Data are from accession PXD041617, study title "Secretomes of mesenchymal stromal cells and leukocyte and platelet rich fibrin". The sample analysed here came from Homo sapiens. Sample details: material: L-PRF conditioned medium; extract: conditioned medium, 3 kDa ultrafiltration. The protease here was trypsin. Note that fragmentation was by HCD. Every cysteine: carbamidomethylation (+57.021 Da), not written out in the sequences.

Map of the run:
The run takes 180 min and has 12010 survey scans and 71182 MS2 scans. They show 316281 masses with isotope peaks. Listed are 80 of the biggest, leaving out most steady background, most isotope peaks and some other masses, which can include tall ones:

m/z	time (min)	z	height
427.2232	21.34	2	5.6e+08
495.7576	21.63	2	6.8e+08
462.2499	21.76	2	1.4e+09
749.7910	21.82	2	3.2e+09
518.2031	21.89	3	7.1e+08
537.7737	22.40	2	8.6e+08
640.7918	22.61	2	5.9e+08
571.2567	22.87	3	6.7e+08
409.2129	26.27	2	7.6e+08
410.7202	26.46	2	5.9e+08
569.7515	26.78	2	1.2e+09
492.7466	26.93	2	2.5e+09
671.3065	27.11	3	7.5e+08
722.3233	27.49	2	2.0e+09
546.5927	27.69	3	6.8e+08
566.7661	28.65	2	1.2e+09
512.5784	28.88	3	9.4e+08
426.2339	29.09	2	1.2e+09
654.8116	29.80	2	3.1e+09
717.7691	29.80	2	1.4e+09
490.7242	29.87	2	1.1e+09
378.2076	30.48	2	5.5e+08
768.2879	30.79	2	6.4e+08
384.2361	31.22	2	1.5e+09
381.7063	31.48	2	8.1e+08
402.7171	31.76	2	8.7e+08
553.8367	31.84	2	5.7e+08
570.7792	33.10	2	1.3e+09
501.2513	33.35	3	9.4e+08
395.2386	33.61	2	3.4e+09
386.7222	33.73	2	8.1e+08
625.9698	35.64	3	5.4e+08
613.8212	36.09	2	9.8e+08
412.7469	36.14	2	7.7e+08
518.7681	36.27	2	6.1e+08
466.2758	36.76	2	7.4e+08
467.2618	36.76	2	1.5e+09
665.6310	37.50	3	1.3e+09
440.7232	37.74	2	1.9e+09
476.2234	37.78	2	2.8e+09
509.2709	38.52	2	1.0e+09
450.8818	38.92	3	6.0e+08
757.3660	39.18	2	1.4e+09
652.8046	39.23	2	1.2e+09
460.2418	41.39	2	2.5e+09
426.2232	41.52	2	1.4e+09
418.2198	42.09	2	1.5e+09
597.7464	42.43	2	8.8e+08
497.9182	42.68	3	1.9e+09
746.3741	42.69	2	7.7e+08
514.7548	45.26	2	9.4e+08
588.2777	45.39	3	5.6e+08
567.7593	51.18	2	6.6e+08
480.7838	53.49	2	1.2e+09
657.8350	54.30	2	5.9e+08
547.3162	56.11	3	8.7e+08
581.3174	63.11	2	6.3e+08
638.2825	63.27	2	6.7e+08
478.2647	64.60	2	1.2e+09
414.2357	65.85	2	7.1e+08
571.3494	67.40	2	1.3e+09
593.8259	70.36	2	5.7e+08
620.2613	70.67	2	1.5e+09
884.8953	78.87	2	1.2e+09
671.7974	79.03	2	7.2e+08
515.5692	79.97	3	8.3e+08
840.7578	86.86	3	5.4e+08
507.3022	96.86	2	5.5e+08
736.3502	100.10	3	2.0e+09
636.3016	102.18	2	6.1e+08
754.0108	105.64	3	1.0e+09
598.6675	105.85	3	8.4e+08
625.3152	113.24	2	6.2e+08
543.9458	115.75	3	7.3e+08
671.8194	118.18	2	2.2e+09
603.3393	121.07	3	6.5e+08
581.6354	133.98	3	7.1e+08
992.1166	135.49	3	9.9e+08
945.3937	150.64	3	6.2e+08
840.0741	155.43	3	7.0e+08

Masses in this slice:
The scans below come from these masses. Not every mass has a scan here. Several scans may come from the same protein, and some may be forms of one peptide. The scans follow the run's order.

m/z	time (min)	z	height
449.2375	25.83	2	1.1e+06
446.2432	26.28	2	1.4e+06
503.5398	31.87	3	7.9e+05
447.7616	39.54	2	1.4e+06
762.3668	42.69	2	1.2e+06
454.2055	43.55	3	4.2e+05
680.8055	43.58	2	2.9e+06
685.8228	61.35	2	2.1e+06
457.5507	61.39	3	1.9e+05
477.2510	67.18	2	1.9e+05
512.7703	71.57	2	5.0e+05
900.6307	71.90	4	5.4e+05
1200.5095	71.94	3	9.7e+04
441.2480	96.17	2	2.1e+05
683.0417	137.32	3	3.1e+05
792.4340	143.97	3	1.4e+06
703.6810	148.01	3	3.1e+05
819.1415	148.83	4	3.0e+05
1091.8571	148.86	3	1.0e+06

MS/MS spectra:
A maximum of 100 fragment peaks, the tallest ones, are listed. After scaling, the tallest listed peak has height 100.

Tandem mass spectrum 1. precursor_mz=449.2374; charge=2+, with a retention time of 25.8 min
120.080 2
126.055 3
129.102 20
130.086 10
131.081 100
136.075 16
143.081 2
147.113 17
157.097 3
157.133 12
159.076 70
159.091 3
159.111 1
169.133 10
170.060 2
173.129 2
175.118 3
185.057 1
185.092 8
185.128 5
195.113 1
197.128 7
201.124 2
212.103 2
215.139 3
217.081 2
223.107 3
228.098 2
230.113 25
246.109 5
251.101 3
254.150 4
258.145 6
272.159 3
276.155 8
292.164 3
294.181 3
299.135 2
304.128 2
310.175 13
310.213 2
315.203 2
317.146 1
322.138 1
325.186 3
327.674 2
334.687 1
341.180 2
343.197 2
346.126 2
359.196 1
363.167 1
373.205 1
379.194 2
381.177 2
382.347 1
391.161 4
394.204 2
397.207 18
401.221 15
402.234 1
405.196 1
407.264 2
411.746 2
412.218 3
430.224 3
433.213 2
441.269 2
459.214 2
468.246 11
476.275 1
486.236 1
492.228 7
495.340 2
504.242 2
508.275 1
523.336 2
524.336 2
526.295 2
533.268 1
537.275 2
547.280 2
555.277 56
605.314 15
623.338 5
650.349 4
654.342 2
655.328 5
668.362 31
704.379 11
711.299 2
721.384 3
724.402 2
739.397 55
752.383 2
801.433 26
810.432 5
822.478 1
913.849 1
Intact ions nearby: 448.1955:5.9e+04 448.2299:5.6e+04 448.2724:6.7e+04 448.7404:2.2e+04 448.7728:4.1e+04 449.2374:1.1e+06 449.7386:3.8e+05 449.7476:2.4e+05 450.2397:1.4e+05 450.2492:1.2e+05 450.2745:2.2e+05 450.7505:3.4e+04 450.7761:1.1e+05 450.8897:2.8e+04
Possible identities:
1. SAALSASYK (99%)
Annotated peaks: y1-18 at 129.102 | y1-17 at 130.086 | a2 at 131.081 | imm(Y) at 136.075 | internal AA at 143.081 | y1 at 147.113 | internal AL-28 at 157.133 | b2 at 159.076 | internal LS-28 at 173.129 | internal AL at 185.128 | internal LS at 201.124 | b3-18 at 212.103 | internal SY-28 at 223.107 | internal SAS-18 at 228.098 | b3 at 230.113 | internal SAS at 246.109 | internal SY at 251.101 | internal ALS-18 at 254.150 | internal ALS at 272.159 | y2-18 at 292.164 | internal ASY-18 at 304.128 | y2 at 310.175 | a4 at 315.203 | internal ASY at 322.138 | b4-18 at 325.186 | y6^2 at 334.687 | b4 at 343.197 | y3-18 at 379.194 | y3 at 397.207 | a5 at 402.234 | b5-18 at 412.218 | b5 at 430.224 | y4 at 468.246 | y5 at 555.277 | y6-18 at 650.349 | y6 at 668.362 | y7-18 at 721.384 | y7 at 739.397 | y8 at 810.432

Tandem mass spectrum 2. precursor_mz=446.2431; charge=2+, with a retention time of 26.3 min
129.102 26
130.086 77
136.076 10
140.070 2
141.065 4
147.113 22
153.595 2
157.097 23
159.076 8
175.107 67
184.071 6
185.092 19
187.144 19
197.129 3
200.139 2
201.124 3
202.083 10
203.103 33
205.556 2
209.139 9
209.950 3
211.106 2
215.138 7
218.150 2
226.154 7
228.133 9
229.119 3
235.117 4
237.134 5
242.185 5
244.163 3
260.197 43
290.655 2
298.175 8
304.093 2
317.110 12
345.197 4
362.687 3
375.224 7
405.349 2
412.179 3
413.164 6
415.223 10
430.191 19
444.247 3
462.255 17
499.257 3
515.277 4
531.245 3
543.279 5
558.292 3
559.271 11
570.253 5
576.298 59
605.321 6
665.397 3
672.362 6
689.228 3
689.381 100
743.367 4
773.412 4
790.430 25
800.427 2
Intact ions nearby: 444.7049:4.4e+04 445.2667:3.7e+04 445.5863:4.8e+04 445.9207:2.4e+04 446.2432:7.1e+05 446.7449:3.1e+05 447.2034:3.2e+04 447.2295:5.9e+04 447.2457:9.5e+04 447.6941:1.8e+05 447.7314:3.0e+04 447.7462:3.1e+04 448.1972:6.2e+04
Possible identities:
1. TTLNSDLK (99%)
Annotated peaks: y1-18 at 129.102 | y1-17 at 130.086 | y1 at 147.113 | a2 at 175.107 | internal NS-18 at 184.071 | b2-18 at 185.092 | internal TL-28 at 187.144 | internal TL-18 at 197.129 | internal LN-28 at 200.139 | internal DL-28 at 201.124 | internal NS at 202.083 | b2 at 203.103 | internal TL at 215.138 | internal LN at 228.133 | internal DL at 229.119 | y2-18 at 242.185 | y2 at 260.197 | b3-18 at 298.175 | internal NSD at 317.110 | y6^2 at 345.197 | y3 at 375.224 | internal LNSD at 430.191 | y4-18 at 444.247 | y4 at 462.255 | y5-18 at 558.292 | y5-17 at 559.271 | y5 at 576.298 | y6-17 at 672.362 | y6 at 689.381 | y7 at 790.430

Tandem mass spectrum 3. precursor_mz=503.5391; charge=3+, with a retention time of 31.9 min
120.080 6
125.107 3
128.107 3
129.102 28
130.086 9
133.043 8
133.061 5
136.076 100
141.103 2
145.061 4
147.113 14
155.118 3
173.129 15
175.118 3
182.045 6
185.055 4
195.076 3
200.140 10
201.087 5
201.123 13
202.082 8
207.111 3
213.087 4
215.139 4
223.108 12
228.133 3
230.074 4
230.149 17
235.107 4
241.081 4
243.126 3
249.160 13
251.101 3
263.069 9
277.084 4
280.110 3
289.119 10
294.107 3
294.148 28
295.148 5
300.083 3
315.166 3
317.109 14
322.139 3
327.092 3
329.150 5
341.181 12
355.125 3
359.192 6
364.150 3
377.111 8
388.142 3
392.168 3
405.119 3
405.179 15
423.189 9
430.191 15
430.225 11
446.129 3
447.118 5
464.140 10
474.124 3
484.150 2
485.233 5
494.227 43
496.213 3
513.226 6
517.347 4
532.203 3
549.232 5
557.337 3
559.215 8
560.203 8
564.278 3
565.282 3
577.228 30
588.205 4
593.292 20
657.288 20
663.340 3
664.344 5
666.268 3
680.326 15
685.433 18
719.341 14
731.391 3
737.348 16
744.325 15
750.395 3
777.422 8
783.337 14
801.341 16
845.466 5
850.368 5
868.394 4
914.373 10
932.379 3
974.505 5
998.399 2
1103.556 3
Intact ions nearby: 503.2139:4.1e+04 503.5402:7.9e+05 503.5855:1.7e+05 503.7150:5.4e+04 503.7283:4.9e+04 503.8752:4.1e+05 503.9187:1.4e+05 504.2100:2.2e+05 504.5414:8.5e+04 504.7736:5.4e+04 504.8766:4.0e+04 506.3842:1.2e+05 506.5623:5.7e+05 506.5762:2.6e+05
Possible identities:
1. LSNDM[+15.9949]MGSYAEM[+15.9949]K (99%)
Annotated peaks: y1-18 at 129.102 | y1-17 at 130.086 | imm(Y) at 136.076 | internal GS at 145.061 | y1 at 147.113 | a2 at 173.129 | internal AE at 201.087 | b2 at 201.123 | internal SN at 202.082 | internal YA-28 at 207.111 | internal SY-28 at 223.108 | y2-64 at 230.149 | internal YA at 235.107 | internal SY at 251.101 | internal DM[+15.9949] at 263.069 | internal EM[+15.9949] at 277.084 | y2 at 294.148 | b3 at 315.166 | internal SND at 317.109 | internal SYA at 322.139 | y5^2 at 329.150 | y3-64 at 359.192 | y6-17^2 at 364.150 | internal NDM[+15.9949] at 377.111 | y7-18^2 at 392.168 | y3-18 at 405.179 | y3 at 423.189 | b4 at 430.191 | y4 at 494.227 | b5-64 at 513.226 | a5 at 549.232 | b5-18 at 559.215 | b5-17 at 560.203 | b5 at 577.228 | y5-64 at 593.292 | y5 at 657.288 | y6-64 at 680.326 | y7-64 at 737.348 | y6 at 744.325 | y7-18 at 783.337 | y7 at 801.341 | y8-18 at 914.373 | y8 at 932.379

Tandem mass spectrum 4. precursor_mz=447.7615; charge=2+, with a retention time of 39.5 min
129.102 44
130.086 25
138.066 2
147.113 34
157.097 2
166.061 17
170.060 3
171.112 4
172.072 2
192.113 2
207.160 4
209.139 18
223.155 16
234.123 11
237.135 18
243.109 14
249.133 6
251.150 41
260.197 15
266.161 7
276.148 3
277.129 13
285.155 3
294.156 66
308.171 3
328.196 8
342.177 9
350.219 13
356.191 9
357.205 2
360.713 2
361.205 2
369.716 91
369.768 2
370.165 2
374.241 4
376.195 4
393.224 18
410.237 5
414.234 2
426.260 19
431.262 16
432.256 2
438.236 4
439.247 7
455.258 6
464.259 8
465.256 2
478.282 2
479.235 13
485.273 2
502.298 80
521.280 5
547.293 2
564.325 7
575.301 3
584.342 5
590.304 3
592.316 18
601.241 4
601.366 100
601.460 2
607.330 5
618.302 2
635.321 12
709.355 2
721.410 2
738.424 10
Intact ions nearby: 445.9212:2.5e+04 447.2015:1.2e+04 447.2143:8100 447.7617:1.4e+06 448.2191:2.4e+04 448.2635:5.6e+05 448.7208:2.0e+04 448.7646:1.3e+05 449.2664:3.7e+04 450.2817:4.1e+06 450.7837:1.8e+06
Possible identities:
1. [+43.0058]-LHVAGNLK (85%)
2. something else (15%)
Annotated peaks: a1 at 129.102 | y1-17 at 130.086 | y1 at 147.113 | b1 at 157.097 | internal VA at 171.112 | internal GN at 172.072 | internal HV-28 at 209.139 | internal HV at 237.135 | internal AGN at 243.109 | y2 at 260.197 | a2 at 266.161 | b2-18 at 276.148 | internal GNL at 285.155 | b2 at 294.156 | internal HVA at 308.171 | internal VAGN at 342.177 | internal AGNL at 356.191 | y7-17^2 at 361.205 | y7^2 at 369.716 | y3 at 374.241 | b3 at 393.224 | y4-17 at 414.234 | y4 at 431.262 | precursor-17^2 at 439.247 | b4 at 464.259 | y5-17 at 485.273 | y5 at 502.298 | b5 at 521.280 | y6-17 at 584.342 | y6 at 601.366 | a6 at 607.330 | b6-17 at 618.302 | b6 at 635.321 | y7 at 738.424

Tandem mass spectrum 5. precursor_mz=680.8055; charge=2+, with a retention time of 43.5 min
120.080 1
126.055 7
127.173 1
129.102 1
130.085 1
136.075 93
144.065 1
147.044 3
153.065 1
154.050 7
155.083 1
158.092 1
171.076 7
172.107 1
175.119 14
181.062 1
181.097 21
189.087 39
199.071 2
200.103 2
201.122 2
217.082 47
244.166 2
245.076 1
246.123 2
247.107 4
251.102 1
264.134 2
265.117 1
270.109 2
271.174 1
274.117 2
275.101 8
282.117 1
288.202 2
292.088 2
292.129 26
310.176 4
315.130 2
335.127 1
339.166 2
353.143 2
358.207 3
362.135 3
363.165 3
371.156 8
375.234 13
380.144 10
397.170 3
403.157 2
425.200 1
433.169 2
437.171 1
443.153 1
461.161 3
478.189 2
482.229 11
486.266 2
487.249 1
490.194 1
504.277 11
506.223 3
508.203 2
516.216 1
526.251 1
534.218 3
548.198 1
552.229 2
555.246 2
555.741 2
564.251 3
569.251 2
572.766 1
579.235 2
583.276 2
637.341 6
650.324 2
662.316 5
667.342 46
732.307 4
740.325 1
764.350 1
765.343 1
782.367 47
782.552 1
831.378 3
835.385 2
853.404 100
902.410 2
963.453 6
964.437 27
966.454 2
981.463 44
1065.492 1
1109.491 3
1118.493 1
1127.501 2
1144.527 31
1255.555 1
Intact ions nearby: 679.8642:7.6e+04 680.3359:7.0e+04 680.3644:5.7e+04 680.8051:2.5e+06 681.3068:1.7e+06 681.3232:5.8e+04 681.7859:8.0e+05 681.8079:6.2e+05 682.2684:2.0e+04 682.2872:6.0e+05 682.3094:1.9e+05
Possible identities:
1. SEYQADYESLR (99%)
Annotated peaks: imm(Y) at 136.075 | y1-17 at 158.092 | internal QA-28 at 172.107 | y1 at 175.119 | a2 at 189.087 | b2-18 at 199.071 | internal QA at 200.103 | internal SL at 201.122 | b2 at 217.082 | internal YQ-28 at 264.134 | y2-17 at 271.174 | y2 at 288.202 | internal YQ at 292.129 | internal QAD at 315.130 | y3-17 at 358.207 | b3-18 at 362.135 | internal YQA at 363.165 | y3 at 375.234 | b3 at 380.144 | internal YQAD at 478.189 | y8-18^2 at 482.229 | y4-18 at 486.266 | y4-17 at 487.249 | b4-18 at 490.194 | y4 at 504.277 | b4 at 508.203 | y9-17^2 at 564.251 | y9^2 at 572.766 | b5 at 579.235 | y5 at 667.342 | y6-18 at 764.350 | y6-17 at 765.343 | y6 at 782.367 | y7-18 at 835.385 | y7 at 853.404 | y8-18 at 963.453 | y8-17 at 964.437 | y8 at 981.463 | y9-17 at 1127.501 | y9 at 1144.527 | y10-18 at 1255.555

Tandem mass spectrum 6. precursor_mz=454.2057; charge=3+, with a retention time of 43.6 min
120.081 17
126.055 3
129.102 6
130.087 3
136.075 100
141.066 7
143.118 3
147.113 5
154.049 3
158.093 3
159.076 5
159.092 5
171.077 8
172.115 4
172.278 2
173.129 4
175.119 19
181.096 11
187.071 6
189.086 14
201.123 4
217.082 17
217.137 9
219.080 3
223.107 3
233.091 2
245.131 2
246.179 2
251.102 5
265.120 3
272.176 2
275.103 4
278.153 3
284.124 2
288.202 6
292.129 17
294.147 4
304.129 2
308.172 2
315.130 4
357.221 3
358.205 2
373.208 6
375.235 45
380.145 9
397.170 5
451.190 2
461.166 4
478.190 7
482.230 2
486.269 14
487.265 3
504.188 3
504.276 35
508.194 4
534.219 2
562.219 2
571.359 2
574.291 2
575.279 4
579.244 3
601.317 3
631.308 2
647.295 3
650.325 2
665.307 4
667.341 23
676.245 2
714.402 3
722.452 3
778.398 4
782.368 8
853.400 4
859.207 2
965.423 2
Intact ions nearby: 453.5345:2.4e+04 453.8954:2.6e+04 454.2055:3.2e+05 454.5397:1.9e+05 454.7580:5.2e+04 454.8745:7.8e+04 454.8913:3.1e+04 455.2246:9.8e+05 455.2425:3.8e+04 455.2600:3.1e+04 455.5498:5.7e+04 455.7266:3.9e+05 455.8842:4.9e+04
The same neutral mass as scan 5, at another charge and at about the same time. The peaks in common include that scan's b5, y1, y2, y3, y4, y5, y6 and y7.
Possible identities:
1. SEYQADYESLR (99%)
Annotated peaks: imm(Y) at 136.075 | y1-17 at 158.093 | internal AD-28 at 159.076 | internal SL-28 at 173.129 | y1 at 175.119 | internal AD at 187.071 | a2 at 189.086 | internal SL at 201.123 | b2 at 217.082 | y2 at 288.202 | internal YQ at 292.129 | internal QAD at 315.130 | y3-18 at 357.221 | y3-17 at 358.205 | y3 at 375.235 | b3 at 380.145 | internal YQAD at 478.190 | y8-18^2 at 482.230 | y4-18 at 486.269 | y4 at 504.276 | b5-17 at 562.219 | b5 at 579.244 | y5 at 667.341 | y6 at 782.368 | y7 at 853.400

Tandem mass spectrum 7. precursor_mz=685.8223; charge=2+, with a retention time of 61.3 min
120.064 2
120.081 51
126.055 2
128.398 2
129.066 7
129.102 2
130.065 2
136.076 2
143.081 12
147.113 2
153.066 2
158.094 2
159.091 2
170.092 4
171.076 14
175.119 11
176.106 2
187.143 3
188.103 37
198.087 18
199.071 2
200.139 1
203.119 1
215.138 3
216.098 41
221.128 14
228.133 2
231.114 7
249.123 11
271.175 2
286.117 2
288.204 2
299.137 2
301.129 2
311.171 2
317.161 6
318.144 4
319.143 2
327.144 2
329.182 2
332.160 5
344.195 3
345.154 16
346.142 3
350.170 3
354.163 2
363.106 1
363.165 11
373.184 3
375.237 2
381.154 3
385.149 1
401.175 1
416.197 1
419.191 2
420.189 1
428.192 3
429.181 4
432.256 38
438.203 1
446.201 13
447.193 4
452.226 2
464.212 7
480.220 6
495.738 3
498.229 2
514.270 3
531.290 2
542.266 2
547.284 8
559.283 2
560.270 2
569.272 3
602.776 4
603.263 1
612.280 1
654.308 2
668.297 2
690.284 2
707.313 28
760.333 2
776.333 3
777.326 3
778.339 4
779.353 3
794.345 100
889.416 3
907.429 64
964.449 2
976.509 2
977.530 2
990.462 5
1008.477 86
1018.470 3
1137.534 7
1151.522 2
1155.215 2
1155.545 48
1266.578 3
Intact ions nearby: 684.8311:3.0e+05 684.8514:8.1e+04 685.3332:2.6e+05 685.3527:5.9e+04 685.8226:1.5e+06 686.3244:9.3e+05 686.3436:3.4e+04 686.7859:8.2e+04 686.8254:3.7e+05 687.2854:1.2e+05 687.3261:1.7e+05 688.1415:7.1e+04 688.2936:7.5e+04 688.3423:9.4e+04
Possible identities:
1. NTFTLSCDGSLR (99%)
Annotated peaks: imm(F) at 120.081 | y1-17 at 158.094 | y1 at 175.119 | internal TL-28 at 187.143 | a2 at 188.103 | b2-18 at 198.087 | b2-17 at 199.071 | internal TL at 215.138 | b2 at 216.098 | internal TF-28 at 221.128 | internal TF-18 at 231.114 | internal TF at 249.123 | y2-17 at 271.175 | y2 at 288.204 | internal TFT-18 at 332.160 | b3-18 at 345.154 | b3-17 at 346.142 | internal TFT at 350.170 | y6^2 at 354.163 | b3 at 363.165 | y3 at 375.237 | y4 at 432.256 | b4-18 at 446.201 | b4 at 464.212 | y9-18^2 at 495.738 | y5 at 547.284 | b5-18 at 559.283 | b5-17 at 560.270 | y10-18^2 at 569.272 | y6-17 at 690.284 | y6 at 707.313 | y7-18 at 776.333 | y7-17 at 777.326 | y7 at 794.345 | y8-18 at 889.416 | y8 at 907.429 | y9-18 at 990.462 | y9 at 1008.477 | y10-18 at 1137.534 | y10 at 1155.545

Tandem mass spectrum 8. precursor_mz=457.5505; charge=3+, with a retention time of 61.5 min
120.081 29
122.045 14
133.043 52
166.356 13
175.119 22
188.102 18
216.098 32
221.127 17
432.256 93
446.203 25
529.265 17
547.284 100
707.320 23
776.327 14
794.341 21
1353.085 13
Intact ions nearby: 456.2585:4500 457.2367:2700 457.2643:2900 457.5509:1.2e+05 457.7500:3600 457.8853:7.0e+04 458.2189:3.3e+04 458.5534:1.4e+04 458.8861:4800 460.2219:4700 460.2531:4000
The same neutral mass as scan 7, in a different charge state and at about the same time. Recurring here: scan 7's b2, y1, y4, y5, y6 and y7.
Possible identities:
1. NTFTLSCDGSLR (99%)
Annotated peaks: imm(F) at 120.081 | imm(C(cam)) at 133.043 | y1 at 175.119 | a2 at 188.102 | b2 at 216.098 | y4 at 432.256 | b4-18 at 446.203 | y5 at 547.284 | y6 at 707.320 | y7 at 794.341

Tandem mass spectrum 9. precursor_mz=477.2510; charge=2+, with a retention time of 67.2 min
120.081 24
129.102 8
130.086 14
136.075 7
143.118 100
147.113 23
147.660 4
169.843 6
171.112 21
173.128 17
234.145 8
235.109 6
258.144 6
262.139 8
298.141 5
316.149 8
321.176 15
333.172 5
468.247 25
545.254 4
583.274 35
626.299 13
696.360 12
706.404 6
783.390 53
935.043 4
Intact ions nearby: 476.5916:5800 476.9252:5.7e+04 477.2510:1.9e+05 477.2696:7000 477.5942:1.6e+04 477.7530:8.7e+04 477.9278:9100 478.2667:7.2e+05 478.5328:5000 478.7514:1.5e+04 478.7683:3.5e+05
Possible identities:
1. GLSLDFSSK (99%)
Annotated peaks: imm(F) at 120.081 | y1-18 at 129.102 | y1-17 at 130.086 | a2 at 143.118 | y1 at 147.113 | b2 at 171.112 | y2 at 234.145 | internal FS at 235.109 | b3 at 258.144 | internal SLD-18 at 298.141 | internal SLD at 316.149 | y3 at 321.176 | y4 at 468.247 | y5 at 583.274 | y6 at 696.360 | y7 at 783.390

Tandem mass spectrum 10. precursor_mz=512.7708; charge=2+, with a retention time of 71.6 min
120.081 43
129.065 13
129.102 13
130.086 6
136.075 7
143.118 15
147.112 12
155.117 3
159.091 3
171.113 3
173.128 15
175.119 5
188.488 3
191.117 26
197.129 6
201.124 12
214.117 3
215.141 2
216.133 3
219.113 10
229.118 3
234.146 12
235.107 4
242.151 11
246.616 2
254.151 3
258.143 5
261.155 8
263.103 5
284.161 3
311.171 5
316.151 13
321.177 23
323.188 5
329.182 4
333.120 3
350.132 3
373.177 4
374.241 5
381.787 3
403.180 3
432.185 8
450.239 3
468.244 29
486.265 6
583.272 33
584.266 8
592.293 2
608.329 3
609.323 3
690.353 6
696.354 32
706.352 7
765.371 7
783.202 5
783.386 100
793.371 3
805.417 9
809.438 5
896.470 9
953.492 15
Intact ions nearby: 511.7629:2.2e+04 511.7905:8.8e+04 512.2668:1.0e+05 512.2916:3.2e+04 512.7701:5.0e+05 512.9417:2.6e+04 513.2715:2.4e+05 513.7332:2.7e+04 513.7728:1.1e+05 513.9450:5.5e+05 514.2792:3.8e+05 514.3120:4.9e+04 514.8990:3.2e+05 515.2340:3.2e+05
Compared with scan 9, this peptide measures about 71.04 Da heavier. Shared peaks include scan 9's y1, y2, y3, y4, y5, y6 and y7. Shifted by that mass: that scan's b2 to 242.151 (b3 here), b3 to 329.182 (b4 here).
Possible identities:
1. AGLSLDFSSK (99%)
Annotated peaks: imm(F) at 120.081 | b2 at 129.065 | y1-18 at 129.102 | y1-17 at 130.086 | internal GL-28 at 143.118 | y1 at 147.112 | internal GL at 171.113 | internal LS-28 at 173.128 | internal LS at 201.124 | y2-18 at 216.133 | internal LD at 229.118 | y2 at 234.146 | internal FS at 235.107 | b3 at 242.151 | internal GLS at 258.143 | internal DF at 263.103 | b4-18 at 311.171 | internal SLD at 316.151 | y3 at 321.177 | b4 at 329.182 | internal DFS at 350.132 | y4 at 468.244 | y5 at 583.272 | y6 at 696.354 | y7-18 at 765.371 | y7 at 783.386 | y8 at 896.470 | y9 at 953.492

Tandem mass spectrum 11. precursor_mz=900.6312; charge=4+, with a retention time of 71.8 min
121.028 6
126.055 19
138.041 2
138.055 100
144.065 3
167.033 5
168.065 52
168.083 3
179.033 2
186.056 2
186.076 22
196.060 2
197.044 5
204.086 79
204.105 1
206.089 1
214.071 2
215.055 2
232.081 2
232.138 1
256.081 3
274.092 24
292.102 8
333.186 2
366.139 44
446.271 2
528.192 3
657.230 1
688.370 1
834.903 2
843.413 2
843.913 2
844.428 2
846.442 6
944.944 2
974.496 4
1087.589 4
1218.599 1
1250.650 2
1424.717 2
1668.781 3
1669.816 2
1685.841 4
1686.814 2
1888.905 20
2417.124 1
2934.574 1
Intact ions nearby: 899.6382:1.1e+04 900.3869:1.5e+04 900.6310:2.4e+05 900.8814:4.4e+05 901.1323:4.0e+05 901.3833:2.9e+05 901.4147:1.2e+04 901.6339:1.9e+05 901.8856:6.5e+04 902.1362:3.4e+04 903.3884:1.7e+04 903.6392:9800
Possible identities:
1. FN[+1913.6770]SSYLQGTNQITGR (90%)
Annotated peaks: HexNAc fragment at 138.055 | HexNAc fragment at 144.065 | HexNAc-2H2O at 168.065 | HexNAc-H2O at 186.076 | HexNAc at 204.086 | y2 at 232.138 | NeuAc-H2O at 274.092 | NeuAc at 292.102 | y3 at 333.186 | HexHexNAc at 366.139 | y4 at 446.271 | Hex2HexNAc at 528.192 | HexHexNAcNeuAc at 657.230 | y6 at 688.370 | Y0^2 at 843.413 | Y0^2 13C at 843.913 | y8 at 846.442 | Y1^2 at 944.944 | y9 at 974.496 | y10 at 1087.589 | y11 at 1250.650 | y13 at 1424.717 | Y0 at 1685.841 | Y1 at 1888.905

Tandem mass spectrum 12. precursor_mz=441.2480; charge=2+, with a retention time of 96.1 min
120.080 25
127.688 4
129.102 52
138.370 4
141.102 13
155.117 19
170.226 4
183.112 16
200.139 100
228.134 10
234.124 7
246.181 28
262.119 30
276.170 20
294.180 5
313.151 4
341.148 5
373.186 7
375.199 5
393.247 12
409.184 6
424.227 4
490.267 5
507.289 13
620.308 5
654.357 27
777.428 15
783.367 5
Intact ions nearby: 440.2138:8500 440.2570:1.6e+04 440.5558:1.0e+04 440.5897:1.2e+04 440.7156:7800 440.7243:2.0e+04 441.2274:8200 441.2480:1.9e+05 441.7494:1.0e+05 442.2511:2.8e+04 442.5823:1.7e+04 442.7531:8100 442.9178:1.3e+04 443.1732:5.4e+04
Possible identities:
1. NIFNFKV (95%)
Annotated peaks: imm(F) at 120.080 | a2 at 200.139 | b2 at 228.134 | internal FN-28 at 234.124 | y2 at 246.181 | internal FN at 262.119 | internal FK at 276.170 | b3 at 375.199 | y3 at 393.247 | internal FNF at 409.184 | y4-17 at 490.267 | y4 at 507.289 | y5 at 654.357

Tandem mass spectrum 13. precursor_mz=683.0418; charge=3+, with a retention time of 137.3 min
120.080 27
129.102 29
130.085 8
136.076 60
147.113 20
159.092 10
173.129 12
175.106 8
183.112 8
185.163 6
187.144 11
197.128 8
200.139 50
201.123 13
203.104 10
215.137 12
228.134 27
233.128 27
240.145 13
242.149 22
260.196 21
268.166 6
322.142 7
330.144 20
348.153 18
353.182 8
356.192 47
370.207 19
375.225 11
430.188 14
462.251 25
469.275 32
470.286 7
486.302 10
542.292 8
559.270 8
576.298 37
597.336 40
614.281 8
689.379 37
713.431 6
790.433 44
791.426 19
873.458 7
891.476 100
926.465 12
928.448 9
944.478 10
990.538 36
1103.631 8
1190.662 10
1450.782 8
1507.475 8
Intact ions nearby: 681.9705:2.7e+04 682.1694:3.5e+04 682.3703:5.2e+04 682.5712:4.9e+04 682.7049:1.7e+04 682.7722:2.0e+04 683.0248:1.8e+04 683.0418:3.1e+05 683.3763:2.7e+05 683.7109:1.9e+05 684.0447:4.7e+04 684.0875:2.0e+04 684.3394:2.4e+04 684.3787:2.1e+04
Relative to scan 2, the neutral mass is about 1155.63 Da heavier. The peaks in common include that scan's y1, y2, y3, y4, y5, y6 and y7.
Possible identities:
1. NLQLQPYSLVTTLNSDLK (99%)
Annotated peaks: y1-18 at 129.102 | y1-17 at 130.085 | imm(Y) at 136.076 | y1 at 147.113 | internal SL-28 at 173.129 | internal TT-28 at 175.106 | internal SL-18 at 183.112 | internal TL-28 at 187.144 | internal TL-18 at 197.128 | a2 at 200.139 | internal SL at 201.123 | internal TT at 203.104 | internal TL at 215.137 | b2 at 228.134 | internal LQ at 242.149 | y2 at 260.196 | internal PYS-18 at 330.144 | internal PYS at 348.153 | b3 at 356.192 | internal QLQ at 370.207 | y3 at 375.225 | y4 at 462.251 | b4 at 469.275 | y5-17 at 559.270 | y5 at 576.298 | b5 at 597.336 | y6 at 689.379 | y7 at 790.433 | y8-18 at 873.458 | y8 at 891.476 | b8-18 at 926.465 | b8 at 944.478 | y9 at 990.538 | y10 at 1103.631 | y11 at 1190.662 | y13 at 1450.782

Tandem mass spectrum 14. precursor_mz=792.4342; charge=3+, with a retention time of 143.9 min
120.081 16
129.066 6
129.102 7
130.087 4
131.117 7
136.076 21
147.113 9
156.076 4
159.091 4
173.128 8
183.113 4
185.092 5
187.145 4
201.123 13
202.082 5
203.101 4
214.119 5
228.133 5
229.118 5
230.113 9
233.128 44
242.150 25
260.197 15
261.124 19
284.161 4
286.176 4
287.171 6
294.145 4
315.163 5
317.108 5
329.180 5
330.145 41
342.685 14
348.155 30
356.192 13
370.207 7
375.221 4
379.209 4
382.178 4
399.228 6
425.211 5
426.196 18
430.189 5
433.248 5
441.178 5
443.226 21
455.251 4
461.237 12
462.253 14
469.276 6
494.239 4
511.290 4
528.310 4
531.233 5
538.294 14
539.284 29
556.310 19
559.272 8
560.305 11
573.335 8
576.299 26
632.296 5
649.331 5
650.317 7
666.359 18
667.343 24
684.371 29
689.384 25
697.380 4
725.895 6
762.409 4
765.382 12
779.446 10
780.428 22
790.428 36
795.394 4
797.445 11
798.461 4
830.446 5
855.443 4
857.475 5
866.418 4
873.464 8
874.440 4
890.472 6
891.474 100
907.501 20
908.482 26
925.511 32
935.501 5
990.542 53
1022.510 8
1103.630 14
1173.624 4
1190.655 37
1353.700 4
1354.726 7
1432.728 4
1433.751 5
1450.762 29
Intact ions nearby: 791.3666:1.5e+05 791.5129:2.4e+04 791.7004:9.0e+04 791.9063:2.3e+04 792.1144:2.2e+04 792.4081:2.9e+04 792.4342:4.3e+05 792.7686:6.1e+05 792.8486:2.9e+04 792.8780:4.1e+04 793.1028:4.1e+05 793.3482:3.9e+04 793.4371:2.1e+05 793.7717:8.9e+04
Compared with scan 13, this peptide measures about 328.18 Da heavier. Recurring here: that scan's y5, y6, y7, y8, y9, y10, y11 and y13. Moved by the same mass: that scan's b2 to 556.310 (b5 here), b3 to 684.371 (b6 here), b4 to 797.445 (b7 here), b5 to 925.511 (b8 here).
Possible identities:
1. QTVNLQLQPYSLVTTLNSDLK (99%)
Annotated peaks: y1-18 at 129.102 | y1-17 at 130.087 | imm(Y) at 136.076 | y1 at 147.113 | internal TV-28 at 173.128 | internal TV-18 at 183.113 | internal TT-18 at 185.092 | internal TV at 201.123 | internal NS at 202.082 | internal TT at 203.101 | internal VN at 214.119 | internal NL at 228.133 | internal DL at 229.118 | b2 at 230.113 | internal PY-28 at 233.128 | internal LQ at 242.150 | y2 at 260.197 | internal PY at 261.124 | internal TVN at 315.163 | internal NSD at 317.108 | b3 at 329.180 | internal PYS-18 at 330.145 | internal PYS at 348.155 | internal NLQ at 356.192 | internal QLQ at 370.207 | y3 at 375.221 | b4-18 at 425.211 | b4-17 at 426.196 | internal LNSD at 430.189 | b4 at 443.226 | internal PYSL at 461.237 | y4 at 462.253 | internal NLQL at 469.276 | a5 at 528.310 | b5-18 at 538.294 | b5-17 at 539.284 | b5 at 556.310 | y5-17 at 559.272 | internal PYSLV at 560.305 | y5 at 576.299 | b6-18 at 666.359 | b6-17 at 667.343 | b6 at 684.371 | y6 at 689.384 | y13^2 at 725.895 | b7-18 at 779.446 | b7-17 at 780.428 | y7 at 790.428 | b7 at 797.445 | y8-18 at 873.464 | y8-17 at 874.440 | y8 at 891.474 | b8-18 at 907.501 | b8-17 at 908.482 | b8 at 925.511 | y9 at 990.542 | y10 at 1103.630 | y11-17 at 1173.624 | y11 at 1190.655 | y12 at 1353.700 | y13-17 at 1433.751 | y13 at 1450.762

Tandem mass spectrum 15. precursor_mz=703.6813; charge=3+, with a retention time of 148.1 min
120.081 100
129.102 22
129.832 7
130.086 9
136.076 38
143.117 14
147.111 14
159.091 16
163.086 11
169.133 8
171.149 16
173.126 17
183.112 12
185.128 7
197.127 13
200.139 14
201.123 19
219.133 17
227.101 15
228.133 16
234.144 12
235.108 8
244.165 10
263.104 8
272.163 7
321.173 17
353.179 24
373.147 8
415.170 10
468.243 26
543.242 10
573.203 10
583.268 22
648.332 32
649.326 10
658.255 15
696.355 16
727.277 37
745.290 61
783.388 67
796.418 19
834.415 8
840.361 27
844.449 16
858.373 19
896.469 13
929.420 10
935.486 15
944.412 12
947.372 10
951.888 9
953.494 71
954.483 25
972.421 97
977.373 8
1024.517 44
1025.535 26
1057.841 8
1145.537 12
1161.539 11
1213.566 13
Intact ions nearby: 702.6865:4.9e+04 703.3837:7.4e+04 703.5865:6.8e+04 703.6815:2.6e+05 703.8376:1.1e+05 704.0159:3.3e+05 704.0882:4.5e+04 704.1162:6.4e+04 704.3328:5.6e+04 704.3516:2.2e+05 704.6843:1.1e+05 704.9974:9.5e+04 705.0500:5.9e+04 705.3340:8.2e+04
Compared with scan 10, the neutral mass is about 1084.50 Da heavier. Shared peaks include that scan's y2, y3, y4, y5, y6, y7, y8 and y9. Moved by the same mass: that scan's b2 to 1213.566 (b11 here).
Possible identities:
1. [+43.0058]-FDHTNSLNIAGLSLDFSSK (70%)
2. something else (30%)
Annotated peaks: imm(F) at 120.081 | y1-18 at 129.102 | y1-17 at 130.086 | y1 at 147.111 | a1 at 163.086 | internal SL-28 at 173.126 | internal SL-18 at 183.112 | internal IA at 185.128 | internal LN-28 at 200.139 | internal SL at 201.123 | internal LN at 228.133 | y2 at 234.144 | internal FS at 235.108 | internal DF at 263.104 | y3 at 321.173 | b6^2 at 373.147 | a3 at 415.170 | y4 at 468.243 | y5 at 583.268 | b5 at 658.255 | y6 at 696.355 | b6-18 at 727.277 | b6 at 745.290 | y7 at 783.388 | b7-18 at 840.361 | b7 at 858.373 | y8 at 896.469 | y9-18 at 935.486 | a8 at 944.412 | y9 at 953.494 | b8 at 972.421 | y10 at 1024.517 | b11 at 1213.566

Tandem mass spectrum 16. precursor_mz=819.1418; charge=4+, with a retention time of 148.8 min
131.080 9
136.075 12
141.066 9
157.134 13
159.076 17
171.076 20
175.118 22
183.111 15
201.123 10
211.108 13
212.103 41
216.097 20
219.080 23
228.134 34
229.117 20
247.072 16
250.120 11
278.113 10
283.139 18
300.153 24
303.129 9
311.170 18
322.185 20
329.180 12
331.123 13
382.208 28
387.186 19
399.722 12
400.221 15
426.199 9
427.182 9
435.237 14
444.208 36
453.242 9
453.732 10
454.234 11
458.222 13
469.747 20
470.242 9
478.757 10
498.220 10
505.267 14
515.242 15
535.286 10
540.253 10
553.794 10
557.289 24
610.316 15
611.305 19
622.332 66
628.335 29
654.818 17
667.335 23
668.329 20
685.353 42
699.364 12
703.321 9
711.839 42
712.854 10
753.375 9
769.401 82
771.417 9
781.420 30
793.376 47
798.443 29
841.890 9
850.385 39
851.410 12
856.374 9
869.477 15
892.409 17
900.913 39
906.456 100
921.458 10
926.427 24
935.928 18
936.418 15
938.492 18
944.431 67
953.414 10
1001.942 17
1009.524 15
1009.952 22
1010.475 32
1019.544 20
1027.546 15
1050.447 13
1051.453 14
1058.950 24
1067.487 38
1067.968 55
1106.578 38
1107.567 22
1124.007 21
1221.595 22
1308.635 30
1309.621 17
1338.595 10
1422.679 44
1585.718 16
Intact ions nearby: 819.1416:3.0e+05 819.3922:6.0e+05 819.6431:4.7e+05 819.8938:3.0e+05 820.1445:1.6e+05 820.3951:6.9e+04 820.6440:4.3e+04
Possible identities:
1. LNTDIAGLASAIDMSTNYNSDSLHFSNVFR (99%)
Annotated peaks: internal AS-28 at 131.080 | imm(Y) at 136.075 | internal AS-18 at 141.066 | internal AS at 159.076 | y1 at 175.118 | internal SL-18 at 183.111 | internal SL at 201.123 | b2-17 at 211.108 | internal NT at 216.097 | internal MS at 219.080 | b2 at 228.134 | internal DI at 229.117 | internal DM at 247.072 | internal NY-28 at 250.120 | internal NY at 278.113 | internal DIA at 300.153 | internal STN at 303.129 | b3-18 at 311.170 | y2 at 322.185 | b3 at 329.180 | internal NTD at 331.123 | internal SAID at 387.186 | b4-18 at 426.199 | b4-17 at 427.182 | b4 at 444.208 | y7^2 at 453.732 | y7^2 13C at 454.234 | y9^2 at 553.794 | b5 at 557.289 | b6-18 at 610.316 | y10^2 at 611.305 | y5 at 622.332 | b6 at 628.335 | y11^2 at 654.818 | b7-18 at 667.335 | b7-17 at 668.329 | b7 at 685.353 | y12-17^2 at 703.321 | y12^2 at 711.839 | y6 at 769.401 | b8-17 at 781.420 | y13^2 at 793.376 | b8 at 798.443 | y14-17^2 at 841.890 | y14^2 at 850.385 | b9 at 869.477 | y15-17^2 at 892.409 | y15^2 at 900.913 | y7 at 906.456 | y16-17^2 at 935.928 | b10-18 at 938.492 | y16^2 at 944.431 | b11-18 at 1009.524 | y17^2 at 1009.952 | y8 at 1019.544 | b11 at 1027.546 | y18-17^2 at 1058.950 | y18^2 at 1067.487 | y9 at 1106.578 | y19^2 at 1124.007 | y10 at 1221.595 | y11 at 1308.635 | y12 at 1422.679 | y13 at 1585.718

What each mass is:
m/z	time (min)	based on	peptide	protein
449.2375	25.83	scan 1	SAALSASYK	APOB
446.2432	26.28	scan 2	TTLNSDLK	APOB
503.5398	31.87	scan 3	LSNDM[+15.9949]MGSYAEM[+15.9949]K	APOB
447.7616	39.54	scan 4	[+43.0058]-LHVAGNLK	APOB
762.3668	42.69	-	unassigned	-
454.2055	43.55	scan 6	SEYQADYESLR	APOB
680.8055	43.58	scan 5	SEYQADYESLR	APOB
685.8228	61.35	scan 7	NTFTLSCDGSLR	APOB
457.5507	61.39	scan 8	NTFTLSCDGSLR	APOB
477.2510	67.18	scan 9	GLSLDFSSK	APOB
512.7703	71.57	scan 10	AGLSLDFSSK	APOB
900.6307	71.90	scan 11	FN[+1913.6770]SSYLQGTNQITGR	APOB
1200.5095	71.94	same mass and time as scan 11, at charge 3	FN[+1913.6770]SSYLQGTNQITGR	APOB
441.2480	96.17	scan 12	NIFNFKV	APOB
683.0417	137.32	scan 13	NLQLQPYSLVTTLNSDLK	APOB
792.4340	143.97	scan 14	QTVNLQLQPYSLVTTLNSDLK	APOB
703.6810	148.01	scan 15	[+43.0058]-FDHTNSLNIAGLSLDFSSK (uncertain)	APOB, if the peptide is right
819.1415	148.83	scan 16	LNTDIAGLASAIDMSTNYNSDSLHFSNVFR	APOB
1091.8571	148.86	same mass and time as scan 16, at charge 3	LNTDIAGLASAIDMSTNYNSDSLHFSNVFR	APOB

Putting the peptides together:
- Scans 1, 2, 3, 4, 5, 6, 7, 8, 9, 10, 11, 12, 13, 14 and 16: 13 peptides of Apolipoprotein B-100 (APOB, P04114). These scans cover residues 1416-1427, 1522-1536, 1600-1610, 1725-1731, 1738-1750, 1760-1769, 1782-1802, 1821-1828, 1844-1852 and 1868-1897 of its 4563 residues. Scan 15 may belong here too.